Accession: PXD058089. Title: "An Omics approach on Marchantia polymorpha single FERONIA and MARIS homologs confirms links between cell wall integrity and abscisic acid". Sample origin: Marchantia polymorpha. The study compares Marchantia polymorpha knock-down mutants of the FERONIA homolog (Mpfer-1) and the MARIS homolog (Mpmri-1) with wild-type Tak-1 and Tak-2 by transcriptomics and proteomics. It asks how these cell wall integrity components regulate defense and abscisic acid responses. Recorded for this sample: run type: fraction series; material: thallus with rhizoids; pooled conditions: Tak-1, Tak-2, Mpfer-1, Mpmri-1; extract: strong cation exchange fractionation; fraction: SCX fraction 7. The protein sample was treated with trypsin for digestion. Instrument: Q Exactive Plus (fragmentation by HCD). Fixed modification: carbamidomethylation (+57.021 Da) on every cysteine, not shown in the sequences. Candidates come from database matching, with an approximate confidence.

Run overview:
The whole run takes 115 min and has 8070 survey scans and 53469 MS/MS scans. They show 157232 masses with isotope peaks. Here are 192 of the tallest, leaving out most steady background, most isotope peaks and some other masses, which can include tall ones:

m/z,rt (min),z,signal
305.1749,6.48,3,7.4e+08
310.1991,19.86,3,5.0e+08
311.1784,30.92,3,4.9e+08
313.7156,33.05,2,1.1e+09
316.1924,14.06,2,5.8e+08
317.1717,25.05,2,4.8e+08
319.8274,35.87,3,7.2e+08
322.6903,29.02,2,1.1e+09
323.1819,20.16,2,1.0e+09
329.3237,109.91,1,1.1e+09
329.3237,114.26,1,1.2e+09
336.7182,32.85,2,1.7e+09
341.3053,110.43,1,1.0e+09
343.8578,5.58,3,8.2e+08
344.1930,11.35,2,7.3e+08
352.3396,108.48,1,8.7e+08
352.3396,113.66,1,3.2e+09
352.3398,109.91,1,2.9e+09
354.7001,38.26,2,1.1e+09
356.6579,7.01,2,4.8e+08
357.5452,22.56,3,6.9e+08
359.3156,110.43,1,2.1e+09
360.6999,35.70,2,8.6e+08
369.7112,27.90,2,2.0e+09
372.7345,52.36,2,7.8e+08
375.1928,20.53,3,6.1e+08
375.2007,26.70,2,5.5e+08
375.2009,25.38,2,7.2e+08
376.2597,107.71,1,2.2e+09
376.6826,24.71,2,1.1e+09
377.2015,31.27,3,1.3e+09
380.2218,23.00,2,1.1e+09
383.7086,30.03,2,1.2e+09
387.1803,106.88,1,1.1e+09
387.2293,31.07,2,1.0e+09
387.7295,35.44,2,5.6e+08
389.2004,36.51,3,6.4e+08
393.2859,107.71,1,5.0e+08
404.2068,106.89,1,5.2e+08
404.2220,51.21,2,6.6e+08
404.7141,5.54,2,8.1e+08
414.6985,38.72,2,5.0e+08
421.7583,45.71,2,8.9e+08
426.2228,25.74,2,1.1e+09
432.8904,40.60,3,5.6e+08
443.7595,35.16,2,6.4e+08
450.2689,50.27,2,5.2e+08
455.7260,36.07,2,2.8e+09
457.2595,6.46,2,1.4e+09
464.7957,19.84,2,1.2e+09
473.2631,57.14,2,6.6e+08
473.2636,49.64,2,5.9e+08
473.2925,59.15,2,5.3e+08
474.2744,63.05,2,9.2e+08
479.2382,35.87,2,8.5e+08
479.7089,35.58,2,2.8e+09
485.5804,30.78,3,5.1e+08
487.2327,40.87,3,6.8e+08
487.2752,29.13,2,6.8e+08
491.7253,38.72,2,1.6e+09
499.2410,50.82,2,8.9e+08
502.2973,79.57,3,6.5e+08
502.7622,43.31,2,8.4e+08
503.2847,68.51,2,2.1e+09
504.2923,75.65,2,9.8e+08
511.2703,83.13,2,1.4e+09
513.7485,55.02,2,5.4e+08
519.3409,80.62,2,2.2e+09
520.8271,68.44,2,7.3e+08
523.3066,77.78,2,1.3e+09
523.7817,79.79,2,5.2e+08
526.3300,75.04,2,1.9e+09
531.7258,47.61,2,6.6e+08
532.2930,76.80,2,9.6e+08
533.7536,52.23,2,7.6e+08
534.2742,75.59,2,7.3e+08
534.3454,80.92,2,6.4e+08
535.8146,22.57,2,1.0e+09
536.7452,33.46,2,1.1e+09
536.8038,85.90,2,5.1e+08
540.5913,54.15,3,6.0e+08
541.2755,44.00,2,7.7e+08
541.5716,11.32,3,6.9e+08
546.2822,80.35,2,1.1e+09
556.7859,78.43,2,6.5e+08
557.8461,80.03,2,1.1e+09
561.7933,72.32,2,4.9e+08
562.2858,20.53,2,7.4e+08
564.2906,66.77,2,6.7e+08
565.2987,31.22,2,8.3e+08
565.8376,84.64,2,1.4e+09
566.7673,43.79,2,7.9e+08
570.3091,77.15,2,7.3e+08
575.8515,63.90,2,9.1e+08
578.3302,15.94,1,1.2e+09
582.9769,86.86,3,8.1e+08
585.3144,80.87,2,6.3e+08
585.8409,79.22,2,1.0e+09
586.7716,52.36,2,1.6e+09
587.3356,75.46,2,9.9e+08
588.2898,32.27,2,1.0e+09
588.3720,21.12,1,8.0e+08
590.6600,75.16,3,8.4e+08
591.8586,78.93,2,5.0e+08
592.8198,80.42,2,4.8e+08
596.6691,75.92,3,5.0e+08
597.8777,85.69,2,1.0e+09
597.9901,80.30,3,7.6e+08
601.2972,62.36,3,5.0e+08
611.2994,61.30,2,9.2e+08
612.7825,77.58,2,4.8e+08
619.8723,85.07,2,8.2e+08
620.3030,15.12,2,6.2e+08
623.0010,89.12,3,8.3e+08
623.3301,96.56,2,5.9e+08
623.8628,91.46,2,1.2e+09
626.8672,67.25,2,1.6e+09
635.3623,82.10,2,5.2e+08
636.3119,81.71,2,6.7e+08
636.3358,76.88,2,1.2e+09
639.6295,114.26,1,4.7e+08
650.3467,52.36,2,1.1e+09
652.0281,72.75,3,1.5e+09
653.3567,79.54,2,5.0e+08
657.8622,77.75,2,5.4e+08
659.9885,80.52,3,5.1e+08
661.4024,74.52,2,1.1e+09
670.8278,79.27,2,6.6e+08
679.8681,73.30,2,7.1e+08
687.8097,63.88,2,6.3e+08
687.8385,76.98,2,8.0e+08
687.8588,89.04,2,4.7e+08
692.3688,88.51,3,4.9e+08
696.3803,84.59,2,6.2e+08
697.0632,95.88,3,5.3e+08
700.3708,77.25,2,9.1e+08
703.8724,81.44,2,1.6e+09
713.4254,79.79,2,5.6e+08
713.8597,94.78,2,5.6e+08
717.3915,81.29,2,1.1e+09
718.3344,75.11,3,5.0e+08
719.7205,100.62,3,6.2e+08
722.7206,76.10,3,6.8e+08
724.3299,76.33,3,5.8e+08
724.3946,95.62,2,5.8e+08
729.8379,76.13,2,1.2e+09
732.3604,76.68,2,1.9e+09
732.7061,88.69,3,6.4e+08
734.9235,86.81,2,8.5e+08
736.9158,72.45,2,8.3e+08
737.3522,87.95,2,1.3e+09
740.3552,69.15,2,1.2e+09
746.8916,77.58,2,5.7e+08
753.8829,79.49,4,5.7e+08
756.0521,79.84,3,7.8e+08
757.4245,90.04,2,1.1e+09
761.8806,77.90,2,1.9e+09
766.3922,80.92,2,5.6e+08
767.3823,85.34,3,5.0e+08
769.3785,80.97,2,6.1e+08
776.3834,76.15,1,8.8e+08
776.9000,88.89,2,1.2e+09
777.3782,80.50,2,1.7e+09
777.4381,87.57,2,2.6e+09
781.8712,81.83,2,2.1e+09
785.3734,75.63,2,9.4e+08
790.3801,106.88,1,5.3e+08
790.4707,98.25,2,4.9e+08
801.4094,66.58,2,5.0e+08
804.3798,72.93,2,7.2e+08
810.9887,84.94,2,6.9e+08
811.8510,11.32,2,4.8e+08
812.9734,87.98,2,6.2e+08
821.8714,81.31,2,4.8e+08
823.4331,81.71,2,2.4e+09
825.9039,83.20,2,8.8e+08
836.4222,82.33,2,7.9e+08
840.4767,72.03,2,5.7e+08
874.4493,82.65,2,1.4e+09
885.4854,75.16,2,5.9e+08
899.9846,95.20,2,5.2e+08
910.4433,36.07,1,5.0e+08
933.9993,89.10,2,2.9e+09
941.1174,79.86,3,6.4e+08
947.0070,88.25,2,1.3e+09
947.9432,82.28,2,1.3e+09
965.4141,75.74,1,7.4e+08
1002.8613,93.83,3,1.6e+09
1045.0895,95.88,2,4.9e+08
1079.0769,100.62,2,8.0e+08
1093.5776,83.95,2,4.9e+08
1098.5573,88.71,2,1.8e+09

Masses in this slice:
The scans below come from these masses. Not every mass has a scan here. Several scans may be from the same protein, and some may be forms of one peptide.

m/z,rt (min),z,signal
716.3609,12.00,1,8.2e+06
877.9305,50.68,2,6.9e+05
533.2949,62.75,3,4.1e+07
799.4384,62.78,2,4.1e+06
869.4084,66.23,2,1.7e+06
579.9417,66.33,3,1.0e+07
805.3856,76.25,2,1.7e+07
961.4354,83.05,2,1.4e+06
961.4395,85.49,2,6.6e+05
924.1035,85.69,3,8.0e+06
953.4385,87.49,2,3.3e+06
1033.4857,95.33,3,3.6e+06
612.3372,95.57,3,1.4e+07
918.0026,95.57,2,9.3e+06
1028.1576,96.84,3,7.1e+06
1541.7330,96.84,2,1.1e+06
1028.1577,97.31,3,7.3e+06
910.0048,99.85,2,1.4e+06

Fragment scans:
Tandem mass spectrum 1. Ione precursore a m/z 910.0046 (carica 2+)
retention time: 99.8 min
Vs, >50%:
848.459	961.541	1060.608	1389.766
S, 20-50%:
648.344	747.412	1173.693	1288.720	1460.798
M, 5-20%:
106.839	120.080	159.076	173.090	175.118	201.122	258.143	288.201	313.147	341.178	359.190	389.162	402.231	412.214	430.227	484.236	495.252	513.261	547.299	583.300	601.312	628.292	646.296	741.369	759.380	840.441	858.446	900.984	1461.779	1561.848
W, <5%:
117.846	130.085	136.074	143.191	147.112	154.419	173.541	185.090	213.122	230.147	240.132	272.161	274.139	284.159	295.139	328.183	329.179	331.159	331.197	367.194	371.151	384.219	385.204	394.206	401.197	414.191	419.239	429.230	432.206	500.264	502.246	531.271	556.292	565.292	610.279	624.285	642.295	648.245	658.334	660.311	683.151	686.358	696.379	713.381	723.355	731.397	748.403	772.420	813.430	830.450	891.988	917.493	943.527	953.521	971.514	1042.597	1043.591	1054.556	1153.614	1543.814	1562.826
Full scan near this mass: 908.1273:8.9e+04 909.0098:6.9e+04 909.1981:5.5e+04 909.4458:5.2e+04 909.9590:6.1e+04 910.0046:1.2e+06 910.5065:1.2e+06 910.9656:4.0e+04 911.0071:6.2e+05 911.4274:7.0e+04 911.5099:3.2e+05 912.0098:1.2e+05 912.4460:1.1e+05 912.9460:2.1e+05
Assignments: b2+ = 159.076, internal TA = 173.090, y1+ = 175.118, internal VT = 201.122, a3+ = 230.147, b3-H2O+ = 240.132, b3+ = 258.143, internal VTA = 272.161, internal TAT = 274.139, y2+ = 288.201, internal DLV = 328.183, internal VTQ = 329.179, a4+ = 331.197, b4-H2O+ = 341.178, b4+ = 359.190, internal TATD = 389.162, internal ATDL = 401.197, a5+ = 402.231, b5-H2O+ = 412.214, y3+ = 419.239, internal TDLV = 429.230, b5+ = 430.227, b6-H2O+ = 513.261, b6+ = 531.271, y4+ = 547.299, b7-H2O+ = 628.292, b7+ = 646.296, y5+ = 648.344, b8-H2O+ = 741.369, y6+ = 747.412, b8+ = 759.380, y14-H2O++ = 772.420, y7-H2O+ = 830.450, b9-H2O+ = 840.441, y7+ = 848.459, b9+ = 858.446, p-H2O++ = 900.984, y8-H2O+ = 943.527, b10-H2O+ = 953.521, y8+ = 961.541, y9-H2O+ = 1042.597, y9-NH3+ = 1043.591, y9+ = 1060.608, y10+ = 1173.693, y11+ = 1288.720, y12+ = 1389.766, y13+ = 1460.798, y14+ = 1561.848
Call: TGVTATDLVLTVTQMLR
Estimated confidence: near certain
Source protein: aconitate hydratase (AXG93_1409s1050, A0A176WHX0)

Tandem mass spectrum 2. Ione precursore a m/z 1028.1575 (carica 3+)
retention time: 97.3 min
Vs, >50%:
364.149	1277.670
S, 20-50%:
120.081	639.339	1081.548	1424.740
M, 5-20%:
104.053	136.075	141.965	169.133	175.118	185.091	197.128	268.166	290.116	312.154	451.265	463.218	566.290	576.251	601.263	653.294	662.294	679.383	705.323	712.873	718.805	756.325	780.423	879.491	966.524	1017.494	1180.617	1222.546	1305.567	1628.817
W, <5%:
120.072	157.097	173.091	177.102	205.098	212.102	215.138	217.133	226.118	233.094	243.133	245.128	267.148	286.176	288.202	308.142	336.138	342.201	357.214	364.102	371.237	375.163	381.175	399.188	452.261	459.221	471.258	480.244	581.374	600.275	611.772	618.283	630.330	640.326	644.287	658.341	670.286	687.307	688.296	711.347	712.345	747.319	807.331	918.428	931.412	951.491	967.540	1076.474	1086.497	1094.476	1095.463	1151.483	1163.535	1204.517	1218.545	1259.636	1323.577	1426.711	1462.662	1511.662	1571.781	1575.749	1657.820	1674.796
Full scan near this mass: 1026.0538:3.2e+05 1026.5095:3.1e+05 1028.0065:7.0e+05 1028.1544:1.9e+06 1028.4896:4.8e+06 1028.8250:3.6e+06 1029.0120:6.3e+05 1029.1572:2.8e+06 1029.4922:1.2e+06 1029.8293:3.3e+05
Assignments: imm M = 104.053, imm F = 120.081, imm Y = 136.075, internal SP-CO = 157.097, internal PV-CO = 169.133, b2+ = 173.091, y1+ = 175.118, internal GF-CO = 177.102, internal SP = 185.091, internal PV = 197.128, internal GF = 205.098, internal TI = 215.138, internal FP-CO = 217.133, internal TM = 233.094, internal FP = 245.128, b3-H2O+ = 268.166, b3+ = 286.176, y2+ = 288.202, internal TMG = 290.116, internal PVD = 312.154, internal MGF = 336.138, b4+ = 357.214, internal PVDS = 399.188, y3+ = 451.265, internal FPVD = 459.221, b5+ = 471.258, y4+ = 566.290, b6-H2O+ = 600.275, b6-NH3+ = 601.263, b6+ = 618.283, y11-H2O++ = 630.330, y11++ = 639.339, y5+ = 679.383, b7-H2O+ = 687.307, b7-NH3+ = 688.296, b7+ = 705.323, y12++ = 712.873, y6+ = 780.423, y7+ = 879.491, b9+ = 931.412, y8+ = 966.524, b10-H2O+ = 1076.474, y9+ = 1081.548, b10+ = 1094.476, y10+ = 1180.617, b12-H2O+ = 1204.517, b12+ = 1222.546, y11+ = 1277.670, b13-H2O+ = 1305.567, b13+ = 1323.577, y12+ = 1424.740, b15+ = 1511.662, y14+ = 1628.817
Call: ATIANM[Oxidation]SPEYGATMGFFPVDSVTLDYLR
Estimated confidence: near certain
Source protein: aconitate hydratase (AXG93_1409s1050, A0A176WHX0)

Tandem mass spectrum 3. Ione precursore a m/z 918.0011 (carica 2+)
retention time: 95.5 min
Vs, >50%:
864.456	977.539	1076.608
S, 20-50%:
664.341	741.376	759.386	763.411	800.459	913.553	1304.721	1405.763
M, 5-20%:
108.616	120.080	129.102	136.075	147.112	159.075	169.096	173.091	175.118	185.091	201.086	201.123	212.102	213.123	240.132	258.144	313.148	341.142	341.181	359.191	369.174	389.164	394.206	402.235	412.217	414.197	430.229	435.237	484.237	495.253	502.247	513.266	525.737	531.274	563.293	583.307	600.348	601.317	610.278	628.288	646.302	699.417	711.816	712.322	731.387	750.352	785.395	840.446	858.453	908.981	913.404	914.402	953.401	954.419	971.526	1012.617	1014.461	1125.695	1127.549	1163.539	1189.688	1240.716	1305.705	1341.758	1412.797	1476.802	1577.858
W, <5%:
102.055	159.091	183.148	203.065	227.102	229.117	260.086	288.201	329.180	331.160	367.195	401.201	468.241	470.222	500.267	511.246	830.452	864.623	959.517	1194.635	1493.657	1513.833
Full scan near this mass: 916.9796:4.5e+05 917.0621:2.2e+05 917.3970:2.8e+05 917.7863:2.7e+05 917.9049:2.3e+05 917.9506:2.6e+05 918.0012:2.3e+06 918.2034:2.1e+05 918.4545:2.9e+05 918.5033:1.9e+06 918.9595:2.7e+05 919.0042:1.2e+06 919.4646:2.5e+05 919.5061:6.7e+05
Relative to scan 1, the neutral mass is about 15.99 Da heavier. Shared peaks include that scan's b4+, b5+, b6+, b7+, b8+, b9+, y1+ and y2+. Moved by the same mass: that scan's y3+ to 435.237, y4+ to 563.293, y5+ to 664.341, y6+ to 763.411, y7+ to 864.456.
Assignments: b2+ = 159.075, internal TA = 173.091, y1+ = 175.118, internal VT = 201.123, internal DL = 229.117, b3-H2O+ = 240.132, b3+ = 258.144, y2+ = 288.201, internal VTQ = 329.180, b4-H2O+ = 341.181, b4+ = 359.191, internal TATD = 389.164, internal ATDL = 401.201, a5+ = 402.235, b5-H2O+ = 412.217, b5+ = 430.229, y3+ = 435.237, b6-H2O+ = 513.266, b6+ = 531.274, y4+ = 563.293, y5-CH4SO+ = 600.348, b7-H2O+ = 628.288, b7+ = 646.302, y5+ = 664.341, y6-CH4SO+ = 699.417, a8+ = 731.387, b8-H2O+ = 741.376, b8+ = 759.386, y6+ = 763.411, y7-CH4SO+ = 800.459, y15-NH3++ = 830.452, b9-H2O+ = 840.446, b9+ = 858.453, y7+ = 864.456, b10+ = 971.526, y8+ = 977.539, y9-CH4SO+ = 1012.617, y9+ = 1076.608, y10-CH4SO+ = 1125.695, y10+ = 1189.688, y11-CH4SO+ = 1240.716, y11+ = 1304.721, y12+ = 1405.763, y13-CH4SO+ = 1412.797, y13+ = 1476.802, y14+ = 1577.858
Call: TGVTATDLVLTVTQM[Oxidation]LR
Estimated confidence: near certain
Source protein: aconitate hydratase (AXG93_1409s1050, A0A176WHX0)

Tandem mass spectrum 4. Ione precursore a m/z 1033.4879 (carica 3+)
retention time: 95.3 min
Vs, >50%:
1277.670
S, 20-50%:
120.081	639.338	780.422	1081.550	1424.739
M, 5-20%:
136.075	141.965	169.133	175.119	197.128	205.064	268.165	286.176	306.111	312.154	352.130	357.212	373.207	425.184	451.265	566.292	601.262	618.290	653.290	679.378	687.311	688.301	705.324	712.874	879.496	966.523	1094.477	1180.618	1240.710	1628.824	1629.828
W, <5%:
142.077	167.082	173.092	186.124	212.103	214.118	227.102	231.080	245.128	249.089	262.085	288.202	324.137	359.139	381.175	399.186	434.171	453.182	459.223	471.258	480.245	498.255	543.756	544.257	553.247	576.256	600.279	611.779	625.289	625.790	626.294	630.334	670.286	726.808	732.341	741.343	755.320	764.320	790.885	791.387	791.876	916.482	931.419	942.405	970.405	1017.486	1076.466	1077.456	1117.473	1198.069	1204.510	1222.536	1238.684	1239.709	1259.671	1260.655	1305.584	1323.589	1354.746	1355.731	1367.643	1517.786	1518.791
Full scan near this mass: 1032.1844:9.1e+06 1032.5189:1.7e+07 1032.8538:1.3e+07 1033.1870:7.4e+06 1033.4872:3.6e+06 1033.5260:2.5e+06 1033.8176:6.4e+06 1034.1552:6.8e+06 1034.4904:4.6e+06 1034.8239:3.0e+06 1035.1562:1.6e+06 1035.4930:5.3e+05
Compared with scan 2, the neutral mass is about 15.99 Da heavier. Shared peaks include scan 2's y8+, y9+, y10+, y11+, y11++, y12+, y12++ and y14+.
Assignments: imm F = 120.081, imm Y = 136.075, internal PV-CO = 169.133, b2+ = 173.092, y1+ = 175.119, internal PV = 197.128, internal M[Oxidation]G = 205.064, internal PE = 227.102, internal TM[Oxidation]-H2O = 231.080, internal FP = 245.128, internal TM[Oxidation] = 249.089, internal NM[Oxidation] = 262.085, b3-H2O+ = 268.165, b3+ = 286.176, y2+ = 288.202, internal TM[Oxidation]G = 306.111, internal PVD = 312.154, internal M[Oxidation]GF = 352.130, b4+ = 357.212, internal PVDS = 399.186, y3+ = 451.265, internal TM[Oxidation]GF = 453.182, internal FPVD = 459.223, b5+ = 471.258, internal PVDSV = 498.255, y4+ = 566.292, b6-H2O+ = 600.279, b6-NH3+ = 601.262, b6+ = 618.290, y11-H2O++ = 630.334, y11++ = 639.338, y5+ = 679.378, b7-H2O+ = 687.311, b7-NH3+ = 688.301, b7+ = 705.324, y12++ = 712.874, y6+ = 780.422, y7+ = 879.496, b9+ = 931.419, y8+ = 966.523, b10-H2O+ = 1076.466, b10-NH3+ = 1077.456, y9+ = 1081.550, b10+ = 1094.477, y10+ = 1180.618, b12+ = 1222.536, y11-H2O+ = 1259.671, y11-NH3+ = 1260.655, y11+ = 1277.670, b13-H2O+ = 1305.584, b13+ = 1323.589, y12+ = 1424.739, y14+ = 1628.824, y14+ 13C = 1629.828
Call: ATIANM[Oxidation]SPEYGATM[Oxidation]GFFPVDSVTLDYLR
Estimated confidence: near certain
Source protein: aconitate hydratase (AXG93_1409s1050, A0A176WHX0)

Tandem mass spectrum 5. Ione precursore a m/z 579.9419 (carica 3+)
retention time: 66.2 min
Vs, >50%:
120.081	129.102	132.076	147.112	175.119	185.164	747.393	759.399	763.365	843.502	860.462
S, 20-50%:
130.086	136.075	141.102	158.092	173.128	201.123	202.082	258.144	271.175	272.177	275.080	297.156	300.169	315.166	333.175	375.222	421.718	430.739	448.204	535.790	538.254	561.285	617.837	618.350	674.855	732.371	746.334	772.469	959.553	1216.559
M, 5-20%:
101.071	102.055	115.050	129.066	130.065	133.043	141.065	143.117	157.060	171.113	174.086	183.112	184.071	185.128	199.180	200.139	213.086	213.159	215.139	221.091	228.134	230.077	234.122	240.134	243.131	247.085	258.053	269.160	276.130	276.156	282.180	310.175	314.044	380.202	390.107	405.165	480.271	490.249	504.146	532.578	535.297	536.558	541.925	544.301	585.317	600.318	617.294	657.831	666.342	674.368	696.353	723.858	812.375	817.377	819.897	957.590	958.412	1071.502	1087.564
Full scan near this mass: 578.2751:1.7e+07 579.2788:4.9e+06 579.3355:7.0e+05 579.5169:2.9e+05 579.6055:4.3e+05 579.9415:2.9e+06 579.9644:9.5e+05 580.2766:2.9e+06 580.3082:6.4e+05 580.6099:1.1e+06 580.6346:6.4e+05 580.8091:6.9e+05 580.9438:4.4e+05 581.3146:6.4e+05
Assignments: imm Q = 101.071, imm E = 102.055, imm F = 120.081, y1-H2O+ = 129.102, y1-NH3+ = 130.086, imm C(cam) = 133.043, y1+ = 147.112, a2+ = 247.085, b2-NH3+ = 258.053, y2-H2O+ = 258.144, b2+ = 275.080, y2+ = 276.156, y3+ = 375.222, b3+ = 390.107, y7++ = 430.739, y8++ = 480.271, y4+ = 490.249, b4+ = 504.146, y9-H2O++ = 535.297, y9-NH3++ = 535.790, y13+++ = 541.925, y9++ = 544.301, y10++ = 617.837, y5+ = 618.350, y11-NH3++ = 666.342, y11++ = 674.855, y12-NH3++ = 723.858, y12++ = 732.371, y6+ = 747.393, y13++ = 812.375, y7+ = 860.462, y8+ = 959.553
Call: NCDNFQVLEKDVEK
Estimated confidence: near certain
Source protein: aconitate hydratase (AXG93_1409s1050, A0A176WHX0)

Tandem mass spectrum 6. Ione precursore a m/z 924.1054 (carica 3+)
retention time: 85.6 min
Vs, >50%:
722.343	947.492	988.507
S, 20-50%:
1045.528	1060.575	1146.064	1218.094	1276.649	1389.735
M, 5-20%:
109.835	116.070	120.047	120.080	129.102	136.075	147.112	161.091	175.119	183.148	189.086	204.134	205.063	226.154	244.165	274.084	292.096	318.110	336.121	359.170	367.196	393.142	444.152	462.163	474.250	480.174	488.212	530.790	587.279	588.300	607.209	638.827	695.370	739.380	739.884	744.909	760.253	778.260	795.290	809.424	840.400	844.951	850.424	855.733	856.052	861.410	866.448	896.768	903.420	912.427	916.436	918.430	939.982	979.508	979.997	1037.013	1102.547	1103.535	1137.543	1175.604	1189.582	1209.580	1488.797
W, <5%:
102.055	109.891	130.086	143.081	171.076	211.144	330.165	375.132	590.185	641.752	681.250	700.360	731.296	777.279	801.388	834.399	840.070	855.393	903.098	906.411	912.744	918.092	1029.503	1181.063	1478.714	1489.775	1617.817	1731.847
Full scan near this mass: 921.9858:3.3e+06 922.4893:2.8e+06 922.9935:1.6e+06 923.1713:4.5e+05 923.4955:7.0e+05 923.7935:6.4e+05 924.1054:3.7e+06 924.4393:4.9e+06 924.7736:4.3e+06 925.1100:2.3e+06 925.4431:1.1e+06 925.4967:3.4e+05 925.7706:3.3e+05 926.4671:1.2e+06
Assignments: imm E = 102.055, imm F = 120.080, y1-H2O+ = 129.102, y1-NH3+ = 130.086, imm Y = 136.075, y1+ = 147.112, a2+ = 161.091, b2-H2O+ = 171.076, internal LP-CO = 183.148, b2+ = 189.086, y2+ = 204.134, internal M[Oxidation]G = 205.063, internal LP = 211.144, internal PK = 226.154, internal M[Oxidation]GS-H2O = 274.084, internal M[Oxidation]GS = 292.096, b3-H2O+ = 318.110, internal LTD = 330.165, b3+ = 336.121, internal NPF = 359.170, y3+ = 367.196, b4-H2O+ = 375.132, b4+ = 393.142, b5-H2O+ = 462.163, y10++ = 474.250, b5+ = 480.174, internal PFNE = 488.212, y11++ = 530.790, internal PFNEV = 587.279, y12++ = 588.300, y13++ = 638.827, b7+ = 681.250, y14++ = 695.370, internal PFNEVL = 700.360, y8+ = 722.343, b8-CH4SO+ = 731.296, y15++ = 744.909, b8-H2O+ = 777.279, b8-NH3+ = 778.260, b8+ = 795.290, y16++ = 809.424, y25+++ = 861.410, y17++ = 866.448, p-H2O+++ = 918.092, p-NH3+++ = 918.430, y18++ = 939.982, y10+ = 947.492, y19-H2O++ = 979.508, y19-NH3++ = 979.997, y19++ = 988.507, y20-NH3++ = 1037.013, y20++ = 1045.528, y11+ = 1060.575, y21++ = 1102.547, y22-NH3++ = 1137.543, y22++ = 1146.064, y12+ = 1175.604, y23-NH3++ = 1181.063, y23++ = 1189.582, y24-NH3++ = 1209.580, y24++ = 1218.094, y13+ = 1276.649, y14+ = 1389.735, y15+ = 1488.797
Call: STM[Oxidation]GSSNNPFNEVLTDLPKPGGGSYGK
Estimated confidence: near certain
Source protein: aconitate hydratase (AXG93_1409s1050, A0A176WHX0)

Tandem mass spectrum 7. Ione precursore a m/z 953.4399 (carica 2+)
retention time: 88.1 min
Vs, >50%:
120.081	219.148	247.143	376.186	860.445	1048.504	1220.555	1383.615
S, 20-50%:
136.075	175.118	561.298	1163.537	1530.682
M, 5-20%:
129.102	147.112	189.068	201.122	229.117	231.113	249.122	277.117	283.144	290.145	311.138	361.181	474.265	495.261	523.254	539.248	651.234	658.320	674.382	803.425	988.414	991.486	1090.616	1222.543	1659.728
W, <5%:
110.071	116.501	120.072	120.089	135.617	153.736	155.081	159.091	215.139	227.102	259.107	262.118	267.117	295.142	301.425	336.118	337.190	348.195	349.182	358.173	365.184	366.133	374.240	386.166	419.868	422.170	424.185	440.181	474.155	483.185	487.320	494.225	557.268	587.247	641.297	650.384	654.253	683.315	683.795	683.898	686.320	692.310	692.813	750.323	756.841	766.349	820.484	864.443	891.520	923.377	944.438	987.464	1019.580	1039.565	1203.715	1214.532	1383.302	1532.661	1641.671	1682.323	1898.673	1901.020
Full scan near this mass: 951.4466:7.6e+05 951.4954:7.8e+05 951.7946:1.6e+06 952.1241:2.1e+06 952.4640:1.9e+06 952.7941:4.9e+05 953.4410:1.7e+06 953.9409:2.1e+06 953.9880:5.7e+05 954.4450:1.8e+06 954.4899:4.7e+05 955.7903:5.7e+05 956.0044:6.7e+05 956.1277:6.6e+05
Assignments: imm F = 120.081, imm Y = 136.075, y1+ = 175.118, internal GM = 189.068, internal LS = 201.122, a2+ = 219.148, internal VE = 229.117, b2+ = 247.143, internal EF-CO = 249.122, internal EF-H2O = 259.107, internal EF = 277.117, internal FY-CO = 283.144, y2+ = 290.145, internal FY = 311.138, internal YGD = 336.118, a3+ = 348.195, b3-H2O+ = 358.173, y3+ = 361.181, b3+ = 376.186, internal EFY-H2O = 422.170, internal EFY = 440.181, y4+ = 474.265, internal FYGD = 483.185, a4+ = 495.261, b4+ = 523.254, internal VEFY = 539.248, y5+ = 561.298, a5+ = 658.320, y6+ = 674.382, y13-NH3++ = 683.795, b5+ = 686.320, y13++ = 692.310, y13++ 13C = 692.813, y14-H2O++ = 756.841, y7+ = 803.425, y8+ = 860.445, p-H2O++ = 944.438, y9+ = 991.486, y10+ = 1048.504, y11+ = 1163.537, y12+ = 1220.555, y13+ = 1383.615, y14+ = 1530.682, y15+ = 1659.728
Call: FVEFYGDGMGELSLADR
Estimated confidence: near certain
Source protein: aconitate hydratase (AXG93_1409s1050, A0A176WHX0)

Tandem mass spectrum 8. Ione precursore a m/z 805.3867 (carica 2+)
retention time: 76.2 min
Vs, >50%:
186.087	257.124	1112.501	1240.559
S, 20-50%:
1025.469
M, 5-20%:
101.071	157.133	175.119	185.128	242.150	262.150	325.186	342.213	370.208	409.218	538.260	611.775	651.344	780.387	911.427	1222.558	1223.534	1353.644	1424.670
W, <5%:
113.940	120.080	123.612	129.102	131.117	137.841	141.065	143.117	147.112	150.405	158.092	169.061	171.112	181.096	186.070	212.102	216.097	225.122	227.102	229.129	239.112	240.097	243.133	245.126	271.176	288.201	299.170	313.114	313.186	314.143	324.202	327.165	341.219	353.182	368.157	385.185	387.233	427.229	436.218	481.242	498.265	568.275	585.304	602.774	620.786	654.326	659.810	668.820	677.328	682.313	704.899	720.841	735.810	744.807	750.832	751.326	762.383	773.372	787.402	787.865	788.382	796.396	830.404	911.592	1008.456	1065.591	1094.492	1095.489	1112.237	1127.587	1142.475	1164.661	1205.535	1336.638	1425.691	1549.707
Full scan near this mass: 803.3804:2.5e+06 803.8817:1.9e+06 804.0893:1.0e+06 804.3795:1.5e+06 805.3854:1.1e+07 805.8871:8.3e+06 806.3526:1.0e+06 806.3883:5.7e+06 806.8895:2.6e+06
Assignments: imm Q = 101.071, imm F = 120.080, internal AL-CO = 157.133, a2+ = 158.092, b2-NH3+ = 169.061, y1+ = 175.119, internal AL = 185.128, b2+ = 186.087, internal QS = 216.097, internal EL-H2O = 225.122, a3+ = 229.129, b3-H2O+ = 239.112, b3-NH3+ = 240.097, internal LQ = 242.150, internal EL = 243.133, y2-NH3+ = 245.126, b3+ = 257.124, y2+ = 262.150, internal NAL = 299.170, internal ALQ = 313.186, a4+ = 342.213, b4-NH3+ = 353.182, b4+ = 370.208, y3+ = 409.218, internal NALQ = 427.229, b5-NH3+ = 481.242, b5+ = 498.265, y4+ = 538.260, b6-NH3+ = 568.275, b6+ = 585.304, y10-H2O++ = 611.775, y10++ = 620.786, y5+ = 651.344, y11++ = 677.328, b7-NH3+ = 682.313, y6-H2O+ = 762.383, y6+ = 780.387, y7+ = 911.427, y8+ = 1025.469, y9-H2O+ = 1094.492, y9-H2O+ 13C = 1095.489, y9+ = 1112.501, y10-H2O+ = 1222.558, y10-NH3+ = 1223.534, y10+ = 1240.559, y11+ = 1353.644, y12+ = 1424.670
Call: ANALQSNMELEFSR
Estimated confidence: near certain
Source protein: aconitate hydratase (AXG93_1409s1050, A0A176WHX0)

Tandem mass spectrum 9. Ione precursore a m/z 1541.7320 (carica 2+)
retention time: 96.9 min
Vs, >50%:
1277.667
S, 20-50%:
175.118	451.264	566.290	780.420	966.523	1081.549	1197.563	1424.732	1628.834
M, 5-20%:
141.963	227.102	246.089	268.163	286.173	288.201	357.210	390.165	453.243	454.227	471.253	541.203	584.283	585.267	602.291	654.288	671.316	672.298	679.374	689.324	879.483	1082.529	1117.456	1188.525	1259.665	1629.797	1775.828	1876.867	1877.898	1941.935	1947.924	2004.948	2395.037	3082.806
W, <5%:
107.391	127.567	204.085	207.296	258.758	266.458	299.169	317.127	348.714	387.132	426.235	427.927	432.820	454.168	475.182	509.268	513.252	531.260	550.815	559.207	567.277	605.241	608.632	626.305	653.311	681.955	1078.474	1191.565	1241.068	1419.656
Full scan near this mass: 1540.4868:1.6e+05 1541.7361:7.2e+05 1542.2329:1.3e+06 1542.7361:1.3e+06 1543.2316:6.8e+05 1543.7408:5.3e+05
Same neutral mass as scan 2, at another charge and at about the same time. A modification may sit on another residue here, which would move the fragments between the two sites. Recurring here: that scan's y5+, y6+, y7+, y8+, y9+, y11+, y12+ and y14+.
Assignments: y1+ = 175.118, internal PE = 227.102, internal NM = 246.089, b3-H2O+ = 268.163, b3+ = 286.173, y2+ = 288.201, internal IAN = 299.169, internal ANM = 317.127, b4+ = 357.210, internal PEY = 390.165, y3+ = 451.264, b5-H2O+ = 453.243, b5-NH3+ = 454.227, b5+ = 471.253, y4+ = 566.290, b6-H2O+ = 584.283, b6-NH3+ = 585.267, b6+ = 602.291, b7-H2O+ = 671.316, b7-NH3+ = 672.298, y5+ = 679.374, b7+ = 689.324, y6+ = 780.420, y7+ = 879.483, y8+ = 966.523, b10+ = 1078.474, y9+ = 1081.549, b12-H2O+ = 1188.525, y21++ = 1197.563, y22++ = 1241.068, y11-H2O+ = 1259.665, y11+ = 1277.667, y12+ = 1424.732, y14+ = 1628.834, y17+ = 1947.924, y18+ = 2004.948
Call: ATIANMSPEYGATM[Oxidation]GFFPVDSVTLDYLR
Estimated confidence: near certain
Source protein: aconitate hydratase (AXG93_1409s1050, A0A176WHX0)

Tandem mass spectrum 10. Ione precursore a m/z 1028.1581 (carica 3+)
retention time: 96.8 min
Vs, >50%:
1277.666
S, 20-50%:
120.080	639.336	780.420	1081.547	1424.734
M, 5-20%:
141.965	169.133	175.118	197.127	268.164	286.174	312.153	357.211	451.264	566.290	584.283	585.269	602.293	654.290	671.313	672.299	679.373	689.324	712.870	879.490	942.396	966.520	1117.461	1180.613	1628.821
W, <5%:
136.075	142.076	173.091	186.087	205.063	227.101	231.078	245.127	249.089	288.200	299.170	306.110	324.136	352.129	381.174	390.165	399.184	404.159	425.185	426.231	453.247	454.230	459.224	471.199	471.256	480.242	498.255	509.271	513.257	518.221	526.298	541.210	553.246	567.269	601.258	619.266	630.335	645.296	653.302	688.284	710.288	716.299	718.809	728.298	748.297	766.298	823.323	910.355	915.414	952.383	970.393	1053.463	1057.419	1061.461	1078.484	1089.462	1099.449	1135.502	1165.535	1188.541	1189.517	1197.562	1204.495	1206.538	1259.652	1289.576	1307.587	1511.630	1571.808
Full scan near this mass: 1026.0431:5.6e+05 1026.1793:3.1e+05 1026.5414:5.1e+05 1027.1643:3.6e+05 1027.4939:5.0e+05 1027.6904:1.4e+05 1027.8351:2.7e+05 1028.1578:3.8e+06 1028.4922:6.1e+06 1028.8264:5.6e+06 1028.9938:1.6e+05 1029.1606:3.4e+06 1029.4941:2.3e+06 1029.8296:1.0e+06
Same precursor as scan 2. A modification may sit on another residue here, which would move the fragments between the two sites. Shared peaks include scan 2's y8+, y9+, y10+, y11+, y11++, y12+, y12++ and y14+.
Assignments: imm F = 120.080, imm Y = 136.075, internal PV-CO = 169.133, b2+ = 173.091, y1+ = 175.118, internal AN = 186.087, internal PV = 197.127, internal M[Oxidation]G = 205.063, internal PE = 227.101, internal TM[Oxidation]-H2O = 231.078, internal FP = 245.127, internal TM[Oxidation] = 249.089, b3-H2O+ = 268.164, b3+ = 286.174, y2+ = 288.200, internal IAN = 299.170, internal TM[Oxidation]G = 306.110, internal PVD = 312.153, internal M[Oxidation]GF = 352.129, b4+ = 357.211, internal PEY = 390.165, internal PVDS = 399.184, internal ANMS = 404.159, y3+ = 451.264, b5-H2O+ = 453.247, b5-NH3+ = 454.230, internal FPVD = 459.224, b5+ = 471.256, internal PVDSV = 498.255, internal PEYGA = 518.221, y4+ = 566.290, b6-H2O+ = 584.283, b6-NH3+ = 585.269, b6+ = 602.293, internal PEYGAT = 619.266, y11-H2O++ = 630.335, y11++ = 639.336, b7-H2O+ = 671.313, b7-NH3+ = 672.299, y5+ = 679.373, b7+ = 689.324, y12++ = 712.870, y6+ = 780.420, y7+ = 879.490, b9+ = 915.414, y8+ = 966.520, b10-NH3+ = 1061.461, b10+ = 1078.484, y9+ = 1081.547, b11+ = 1135.502, y10+ = 1180.613, b12-NH3+ = 1189.517, y21++ = 1197.562, b12+ = 1206.538, y11-H2O+ = 1259.652, y11+ = 1277.666, b13-H2O+ = 1289.576, b13+ = 1307.587, y12+ = 1424.734, b15+ = 1511.630, y13+ = 1571.808, y14+ = 1628.821
Call: ATIANMSPEYGATM[Oxidation]GFFPVDSVTLDYLR
Estimated confidence: near certain
Source protein: aconitate hydratase (AXG93_1409s1050, A0A176WHX0)

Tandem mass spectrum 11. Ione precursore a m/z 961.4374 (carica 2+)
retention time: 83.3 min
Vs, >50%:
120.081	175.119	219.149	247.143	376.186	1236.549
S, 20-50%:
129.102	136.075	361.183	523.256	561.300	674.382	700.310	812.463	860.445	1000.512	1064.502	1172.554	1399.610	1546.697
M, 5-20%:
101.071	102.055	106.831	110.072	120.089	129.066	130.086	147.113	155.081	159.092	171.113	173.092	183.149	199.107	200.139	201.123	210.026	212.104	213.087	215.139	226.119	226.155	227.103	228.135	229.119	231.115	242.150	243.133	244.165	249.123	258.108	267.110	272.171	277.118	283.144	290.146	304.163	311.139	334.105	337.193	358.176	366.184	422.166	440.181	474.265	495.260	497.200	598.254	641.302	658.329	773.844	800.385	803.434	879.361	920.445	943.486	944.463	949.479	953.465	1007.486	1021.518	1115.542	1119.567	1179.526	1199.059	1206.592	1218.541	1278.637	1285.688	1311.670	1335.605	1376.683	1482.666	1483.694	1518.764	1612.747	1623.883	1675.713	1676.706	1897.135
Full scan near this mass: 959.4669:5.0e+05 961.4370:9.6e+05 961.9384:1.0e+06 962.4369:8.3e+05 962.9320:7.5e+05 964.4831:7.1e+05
Relative to scan 7, the neutral mass is about 16.00 Da heavier. The peaks in common include that scan's y1+, y2+, y3+, y4+, y5+, y6+, y7+ and y8+. Shifted by that mass: scan 7's y9+ to 1007.486, y10+ to 1064.502, y11+ to 1179.526, y12+ to 1236.549, y13+ to 1399.610.
Assignments: imm E = 102.055, imm F = 120.081, imm Y = 136.075, y1+ = 175.119, internal LS = 201.123, internal EL-CO = 215.139, a2+ = 219.149, internal VE = 229.119, internal EL = 243.133, b2+ = 247.143, internal EF-CO = 249.123, internal EF = 277.118, internal FY-CO = 283.144, y2+ = 290.146, internal FY = 311.139, internal M[Oxidation]GE = 334.105, b3-H2O+ = 358.176, y3+ = 361.183, b3+ = 376.186, internal EFY = 440.181, y4+ = 474.265, a4+ = 495.260, internal EFYG = 497.200, b4+ = 523.256, y5+ = 561.300, y6+ = 674.382, y13++ = 700.310, y14++ = 773.844, y7+ = 803.434, y8+ = 860.445, y9-CH4SO+ = 943.486, y9+ = 1007.486, y10+ = 1064.502, y12-CH4SO+ = 1172.554, y11+ = 1179.526, y12-H2O+ = 1218.541, y12+ = 1236.549, y13+ = 1399.610, y14+ = 1546.697, y15+ = 1675.713, y15+ 13C = 1676.706
Call: FVEFYGDGM[Oxidation]GELSLADR
Estimated confidence: near certain
Source protein: aconitate hydratase (AXG93_1409s1050, A0A176WHX0)

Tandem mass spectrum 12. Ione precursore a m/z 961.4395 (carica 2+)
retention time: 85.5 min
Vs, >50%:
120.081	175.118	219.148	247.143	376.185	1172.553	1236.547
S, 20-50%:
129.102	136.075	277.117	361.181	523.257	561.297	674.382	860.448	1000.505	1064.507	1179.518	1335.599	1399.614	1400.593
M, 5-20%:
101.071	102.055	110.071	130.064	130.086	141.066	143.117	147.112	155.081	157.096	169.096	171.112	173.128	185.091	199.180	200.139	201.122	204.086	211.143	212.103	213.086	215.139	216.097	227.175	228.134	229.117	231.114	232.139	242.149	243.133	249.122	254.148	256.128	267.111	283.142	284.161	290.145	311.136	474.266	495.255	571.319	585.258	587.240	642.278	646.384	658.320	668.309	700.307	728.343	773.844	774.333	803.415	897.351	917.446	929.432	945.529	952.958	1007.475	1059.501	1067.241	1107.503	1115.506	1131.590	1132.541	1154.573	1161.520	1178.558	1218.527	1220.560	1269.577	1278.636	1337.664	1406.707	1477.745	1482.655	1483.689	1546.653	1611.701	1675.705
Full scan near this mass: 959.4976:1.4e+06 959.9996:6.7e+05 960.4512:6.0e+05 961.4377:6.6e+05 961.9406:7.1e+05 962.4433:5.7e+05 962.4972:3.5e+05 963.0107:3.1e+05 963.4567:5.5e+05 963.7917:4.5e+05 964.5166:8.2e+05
Same precursor as scan 11, but 2 min later. Recurring here: scan 11's y9+, y10+, y11+, y12+, y13+, y13++, y14++ and y15+.
Assignments: imm E = 102.055, imm F = 120.081, imm Y = 136.075, internal LS-CO = 173.128, y1+ = 175.118, internal LS = 201.122, internal EL-CO = 215.139, a2+ = 219.148, internal VE = 229.117, internal EL = 243.133, b2+ = 247.143, internal EF-CO = 249.122, internal EF = 277.117, internal FY-CO = 283.142, y2+ = 290.145, internal FY = 311.136, y3+ = 361.181, b3+ = 376.185, y4+ = 474.266, a4+ = 495.255, b4+ = 523.257, y5+ = 561.297, b5-H2O+ = 668.309, y6+ = 674.382, y13++ = 700.307, y14++ = 773.844, y7+ = 803.415, y8+ = 860.448, p-CH4SO++ = 929.432, y10-CH4SO+ = 1000.505, y9+ = 1007.475, y10+ = 1064.507, y11-H2O+ = 1161.520, y12-CH4SO+ = 1172.553, y11+ = 1179.518, y12-H2O+ = 1218.527, y12+ = 1236.547, y13+ = 1399.614, y15+ = 1675.705
Call: FVEFYGDGM[Oxidation]GELSLADR
Estimated confidence: near certain
Source protein: aconitate hydratase (AXG93_1409s1050, A0A176WHX0)

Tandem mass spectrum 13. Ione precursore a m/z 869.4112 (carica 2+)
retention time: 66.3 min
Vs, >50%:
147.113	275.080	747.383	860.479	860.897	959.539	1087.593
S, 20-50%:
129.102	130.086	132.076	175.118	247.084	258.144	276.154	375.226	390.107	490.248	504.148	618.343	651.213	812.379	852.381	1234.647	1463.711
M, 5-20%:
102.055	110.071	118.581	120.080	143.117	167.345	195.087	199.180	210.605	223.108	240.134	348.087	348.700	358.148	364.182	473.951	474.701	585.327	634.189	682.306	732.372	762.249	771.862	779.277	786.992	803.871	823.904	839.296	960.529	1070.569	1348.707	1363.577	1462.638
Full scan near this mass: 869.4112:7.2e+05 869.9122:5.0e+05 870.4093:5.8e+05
Same neutral mass as scan 5, in a different charge state and at about the same time. Shared peaks include that scan's y3+, y4+, y5+, y6+, y7+, y8+, y12++ and y13++.
Assignments: imm E = 102.055, imm F = 120.080, y1-H2O+ = 129.102, y1-NH3+ = 130.086, y1+ = 147.113, a2+ = 247.084, y2-H2O+ = 258.144, b2+ = 275.080, y2+ = 276.154, y3+ = 375.226, b3+ = 390.107, y4+ = 490.248, b4+ = 504.148, y5+ = 618.343, b5-NH3+ = 634.189, b5+ = 651.213, b11++ = 682.306, y12++ = 732.372, y6+ = 747.383, b6-NH3+ = 762.249, b6+ = 779.277, y13-NH3++ = 803.871, y13++ = 812.379, y7+ = 860.479, p-NH3++ = 860.897, y8+ = 959.539, y9-NH3+ = 1070.569, y9+ = 1087.593, y10+ = 1234.647, y11+ = 1348.707, b11+ = 1363.577, b12+ = 1462.638, y12+ = 1463.711
Call: NCDNFQVLEKDVEK
Estimated confidence: near certain
Source protein: aconitate hydratase (AXG93_1409s1050, A0A176WHX0)

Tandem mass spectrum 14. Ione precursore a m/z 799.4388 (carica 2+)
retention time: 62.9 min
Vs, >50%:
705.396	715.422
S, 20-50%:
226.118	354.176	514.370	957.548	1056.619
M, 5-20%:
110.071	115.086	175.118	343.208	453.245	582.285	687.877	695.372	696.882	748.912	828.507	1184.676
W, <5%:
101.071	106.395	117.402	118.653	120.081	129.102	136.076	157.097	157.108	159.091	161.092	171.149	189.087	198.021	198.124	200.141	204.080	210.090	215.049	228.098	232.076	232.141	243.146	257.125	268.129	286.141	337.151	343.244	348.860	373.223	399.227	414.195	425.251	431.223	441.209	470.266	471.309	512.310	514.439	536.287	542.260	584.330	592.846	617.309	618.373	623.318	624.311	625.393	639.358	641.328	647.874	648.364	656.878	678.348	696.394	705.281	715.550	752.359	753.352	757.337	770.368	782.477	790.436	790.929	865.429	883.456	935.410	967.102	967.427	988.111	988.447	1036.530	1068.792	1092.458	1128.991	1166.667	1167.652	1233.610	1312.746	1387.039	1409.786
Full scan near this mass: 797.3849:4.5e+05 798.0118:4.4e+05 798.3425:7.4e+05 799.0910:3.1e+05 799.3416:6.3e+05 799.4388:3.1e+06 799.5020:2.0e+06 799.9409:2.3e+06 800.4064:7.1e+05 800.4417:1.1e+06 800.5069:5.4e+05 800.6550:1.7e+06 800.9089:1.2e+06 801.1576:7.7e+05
Assignments: imm Q = 101.071, imm F = 120.081, y1-H2O+ = 157.108, a2+ = 161.092, y1+ = 175.118, b2+ = 189.087, internal PQ-CO = 198.124, internal PQ = 226.118, internal QQ = 257.125, b3-H2O+ = 268.129, b3+ = 286.141, y3+ = 343.208, internal PQQ = 354.176, internal PFK = 373.223, b4+ = 414.195, internal SPQQ = 441.209, internal PQQV = 453.245, y8-H2O++ = 470.266, y4+ = 471.309, b5+ = 542.260, internal PQQVE = 582.285, y10-NH3++ = 584.330, y10++ = 592.846, y5+ = 618.373, b6-H2O+ = 623.318, b6+ = 641.328, y11-H2O++ = 647.874, y11-NH3++ = 648.364, y11++ = 656.878, internal PQQVEI = 695.372, y12-H2O++ = 696.394, y12-NH3++ = 696.882, y12++ = 705.396, y6+ = 715.422, y13++ = 748.912, b7-H2O+ = 752.359, b7-NH3+ = 753.352, b7+ = 770.368, p-H2O++ = 790.436, p-NH3++ = 790.929, y7+ = 828.507, b8-H2O+ = 865.429, b8+ = 883.456, y8+ = 957.548, y9+ = 1056.619, y10-H2O+ = 1166.667, y10-NH3+ = 1167.652, y10+ = 1184.676, y11+ = 1312.746, y12+ = 1409.786
Call: TSPQQVEIPFKPAR
Estimated confidence: near certain
Source protein: aconitate hydratase (AXG93_1409s1050, A0A176WHX0)

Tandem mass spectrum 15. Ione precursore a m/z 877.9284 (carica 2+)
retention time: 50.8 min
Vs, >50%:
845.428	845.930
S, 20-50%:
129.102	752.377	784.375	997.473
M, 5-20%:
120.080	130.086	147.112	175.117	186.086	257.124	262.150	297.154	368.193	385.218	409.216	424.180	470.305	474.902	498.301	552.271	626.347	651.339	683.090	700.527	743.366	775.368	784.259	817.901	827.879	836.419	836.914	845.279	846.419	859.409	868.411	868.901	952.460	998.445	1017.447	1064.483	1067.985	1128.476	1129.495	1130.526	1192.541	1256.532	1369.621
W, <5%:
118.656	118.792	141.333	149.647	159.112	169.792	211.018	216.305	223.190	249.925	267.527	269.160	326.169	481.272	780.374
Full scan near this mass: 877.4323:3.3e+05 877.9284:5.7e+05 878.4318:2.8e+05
Assignments: imm F = 120.080, y1+ = 175.117, y2+ = 262.150, b3-NH3+ = 297.154, b4-NH3+ = 368.193, b4+ = 385.218, y3+ = 409.216, a5+ = 470.305, b5-NH3+ = 481.272, b5+ = 498.301, b6+ = 626.347, y5+ = 651.339, y6+ = 780.374, p-CH4SO++ = 845.428, p-CH4SO++ 13C = 845.930, p-H2O++ = 868.411, p-NH3++ = 868.901, y9+ = 1128.476, y10+ = 1256.532, y11+ = 1369.621
Call: KANALQSNM[Oxidation]ELEFSR isolated at M+1
Estimated confidence: very likely
Source protein: aconitate hydratase (AXG93_1409s1050, A0A176WHX0)

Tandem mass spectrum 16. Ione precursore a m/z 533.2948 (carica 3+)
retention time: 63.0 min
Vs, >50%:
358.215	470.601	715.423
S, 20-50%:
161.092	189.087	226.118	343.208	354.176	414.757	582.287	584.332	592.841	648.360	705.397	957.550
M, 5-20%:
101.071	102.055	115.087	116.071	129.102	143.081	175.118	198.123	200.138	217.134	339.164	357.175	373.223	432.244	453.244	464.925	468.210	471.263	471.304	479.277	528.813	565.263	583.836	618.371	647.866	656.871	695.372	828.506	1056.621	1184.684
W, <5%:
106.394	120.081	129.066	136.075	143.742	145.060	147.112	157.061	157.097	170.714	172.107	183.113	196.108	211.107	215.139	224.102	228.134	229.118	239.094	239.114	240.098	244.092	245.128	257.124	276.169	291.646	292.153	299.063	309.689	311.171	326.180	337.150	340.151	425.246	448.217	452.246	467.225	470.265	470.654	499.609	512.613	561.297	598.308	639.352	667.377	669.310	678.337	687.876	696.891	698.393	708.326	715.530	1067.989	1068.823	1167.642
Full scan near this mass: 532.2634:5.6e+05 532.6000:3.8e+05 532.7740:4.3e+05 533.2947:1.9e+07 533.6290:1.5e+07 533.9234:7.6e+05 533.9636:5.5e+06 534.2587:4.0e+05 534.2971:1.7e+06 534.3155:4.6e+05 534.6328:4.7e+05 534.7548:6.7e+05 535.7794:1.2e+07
The same neutral mass as scan 14, in a different charge state and at about the same time. Recurring here: scan 14's y6+, y7+, y8+, y9+, y10+, y10++, y11++ and y12++.
Assignments: imm Q = 101.071, imm E = 102.055, imm F = 120.081, a2+ = 161.092, y3++ = 172.107, y1+ = 175.118, b2+ = 189.087, internal PQ-CO = 198.123, internal QV-CO = 200.138, internal VE-H2O = 211.107, internal PF-CO = 217.134, internal PQ = 226.118, internal QV = 228.134, internal VE = 229.118, internal PF = 245.128, internal QQ = 257.124, internal FK = 276.169, y5++ = 309.689, y3-NH3+ = 326.180, internal QVE-H2O = 339.164, y3+ = 343.208, internal PQQ = 354.176, internal QVE = 357.175, y6++ = 358.215, internal PFK = 373.223, y7++ = 414.757, internal PQQV = 453.244, y12+++ = 470.601, y4+ = 471.304, y8++ = 479.277, y13+++ = 499.609, y9++ = 528.813, internal PQQVE = 582.287, y10-H2O++ = 583.836, y10-NH3++ = 584.332, y10++ = 592.841, y5+ = 618.371, y11-H2O++ = 647.866, y11-NH3++ = 648.360, y11++ = 656.871, internal PQQVEI = 695.372, y12-NH3++ = 696.891, y6-NH3+ = 698.393, y12++ = 705.397, y6+ = 715.423, y7+ = 828.506, y8+ = 957.550, y9+ = 1056.621, y10-NH3+ = 1167.642, y10+ = 1184.684
Call: TSPQQVEIPFKPAR
Estimated confidence: near certain
Source protein: aconitate hydratase (AXG93_1409s1050, A0A176WHX0)

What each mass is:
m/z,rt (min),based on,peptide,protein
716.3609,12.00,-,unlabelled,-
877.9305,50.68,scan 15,KANALQSNM[Oxidation]ELEFSR isolated at M+1,aconitate hydratase (A0A176WHX0)
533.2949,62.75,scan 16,TSPQQVEIPFKPAR,aconitate hydratase (A0A176WHX0)
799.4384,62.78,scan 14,TSPQQVEIPFKPAR,aconitate hydratase (A0A176WHX0)
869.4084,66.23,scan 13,NCDNFQVLEKDVEK,aconitate hydratase (A0A176WHX0)
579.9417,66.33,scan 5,NCDNFQVLEKDVEK,aconitate hydratase (A0A176WHX0)
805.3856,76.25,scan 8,ANALQSNMELEFSR,aconitate hydratase (A0A176WHX0)
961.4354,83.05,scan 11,FVEFYGDGM[Oxidation]GELSLADR,aconitate hydratase (A0A176WHX0)
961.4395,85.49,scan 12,FVEFYGDGM[Oxidation]GELSLADR,aconitate hydratase (A0A176WHX0)
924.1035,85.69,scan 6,STM[Oxidation]GSSNNPFNEVLTDLPKPGGGSYGK,aconitate hydratase (A0A176WHX0)
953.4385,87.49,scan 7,FVEFYGDGMGELSLADR,aconitate hydratase (A0A176WHX0)
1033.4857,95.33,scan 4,ATIANM[Oxidation]SPEYGATM[Oxidation]GFFPVDSVTLDYLR,aconitate hydratase (A0A176WHX0)
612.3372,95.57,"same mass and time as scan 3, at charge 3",TGVTATDLVLTVTQM[Oxidation]LR,aconitate hydratase (A0A176WHX0)
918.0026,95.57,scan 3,TGVTATDLVLTVTQM[Oxidation]LR,aconitate hydratase (A0A176WHX0)
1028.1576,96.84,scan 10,ATIANMSPEYGATM[Oxidation]GFFPVDSVTLDYLR,aconitate hydratase (A0A176WHX0)
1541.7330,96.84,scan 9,ATIANMSPEYGATM[Oxidation]GFFPVDSVTLDYLR,aconitate hydratase (A0A176WHX0)
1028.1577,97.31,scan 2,ATIANM[Oxidation]SPEYGATMGFFPVDSVTLDYLR,aconitate hydratase (A0A176WHX0)
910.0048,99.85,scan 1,TGVTATDLVLTVTQMLR,aconitate hydratase (A0A176WHX0)

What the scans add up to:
- Scans 1, 2, 3, 4, 5, 6, 7, 8, 9, 10, 11, 12, 13, 14, 15 and 16: 8 peptides of aconitate hydratase (AXG93_1409s1050, A0A176WHX0). These scans cover residues 232-258, 287-300, 307-320, 373-387, 491-507 and 515-559 of its 1132 residues.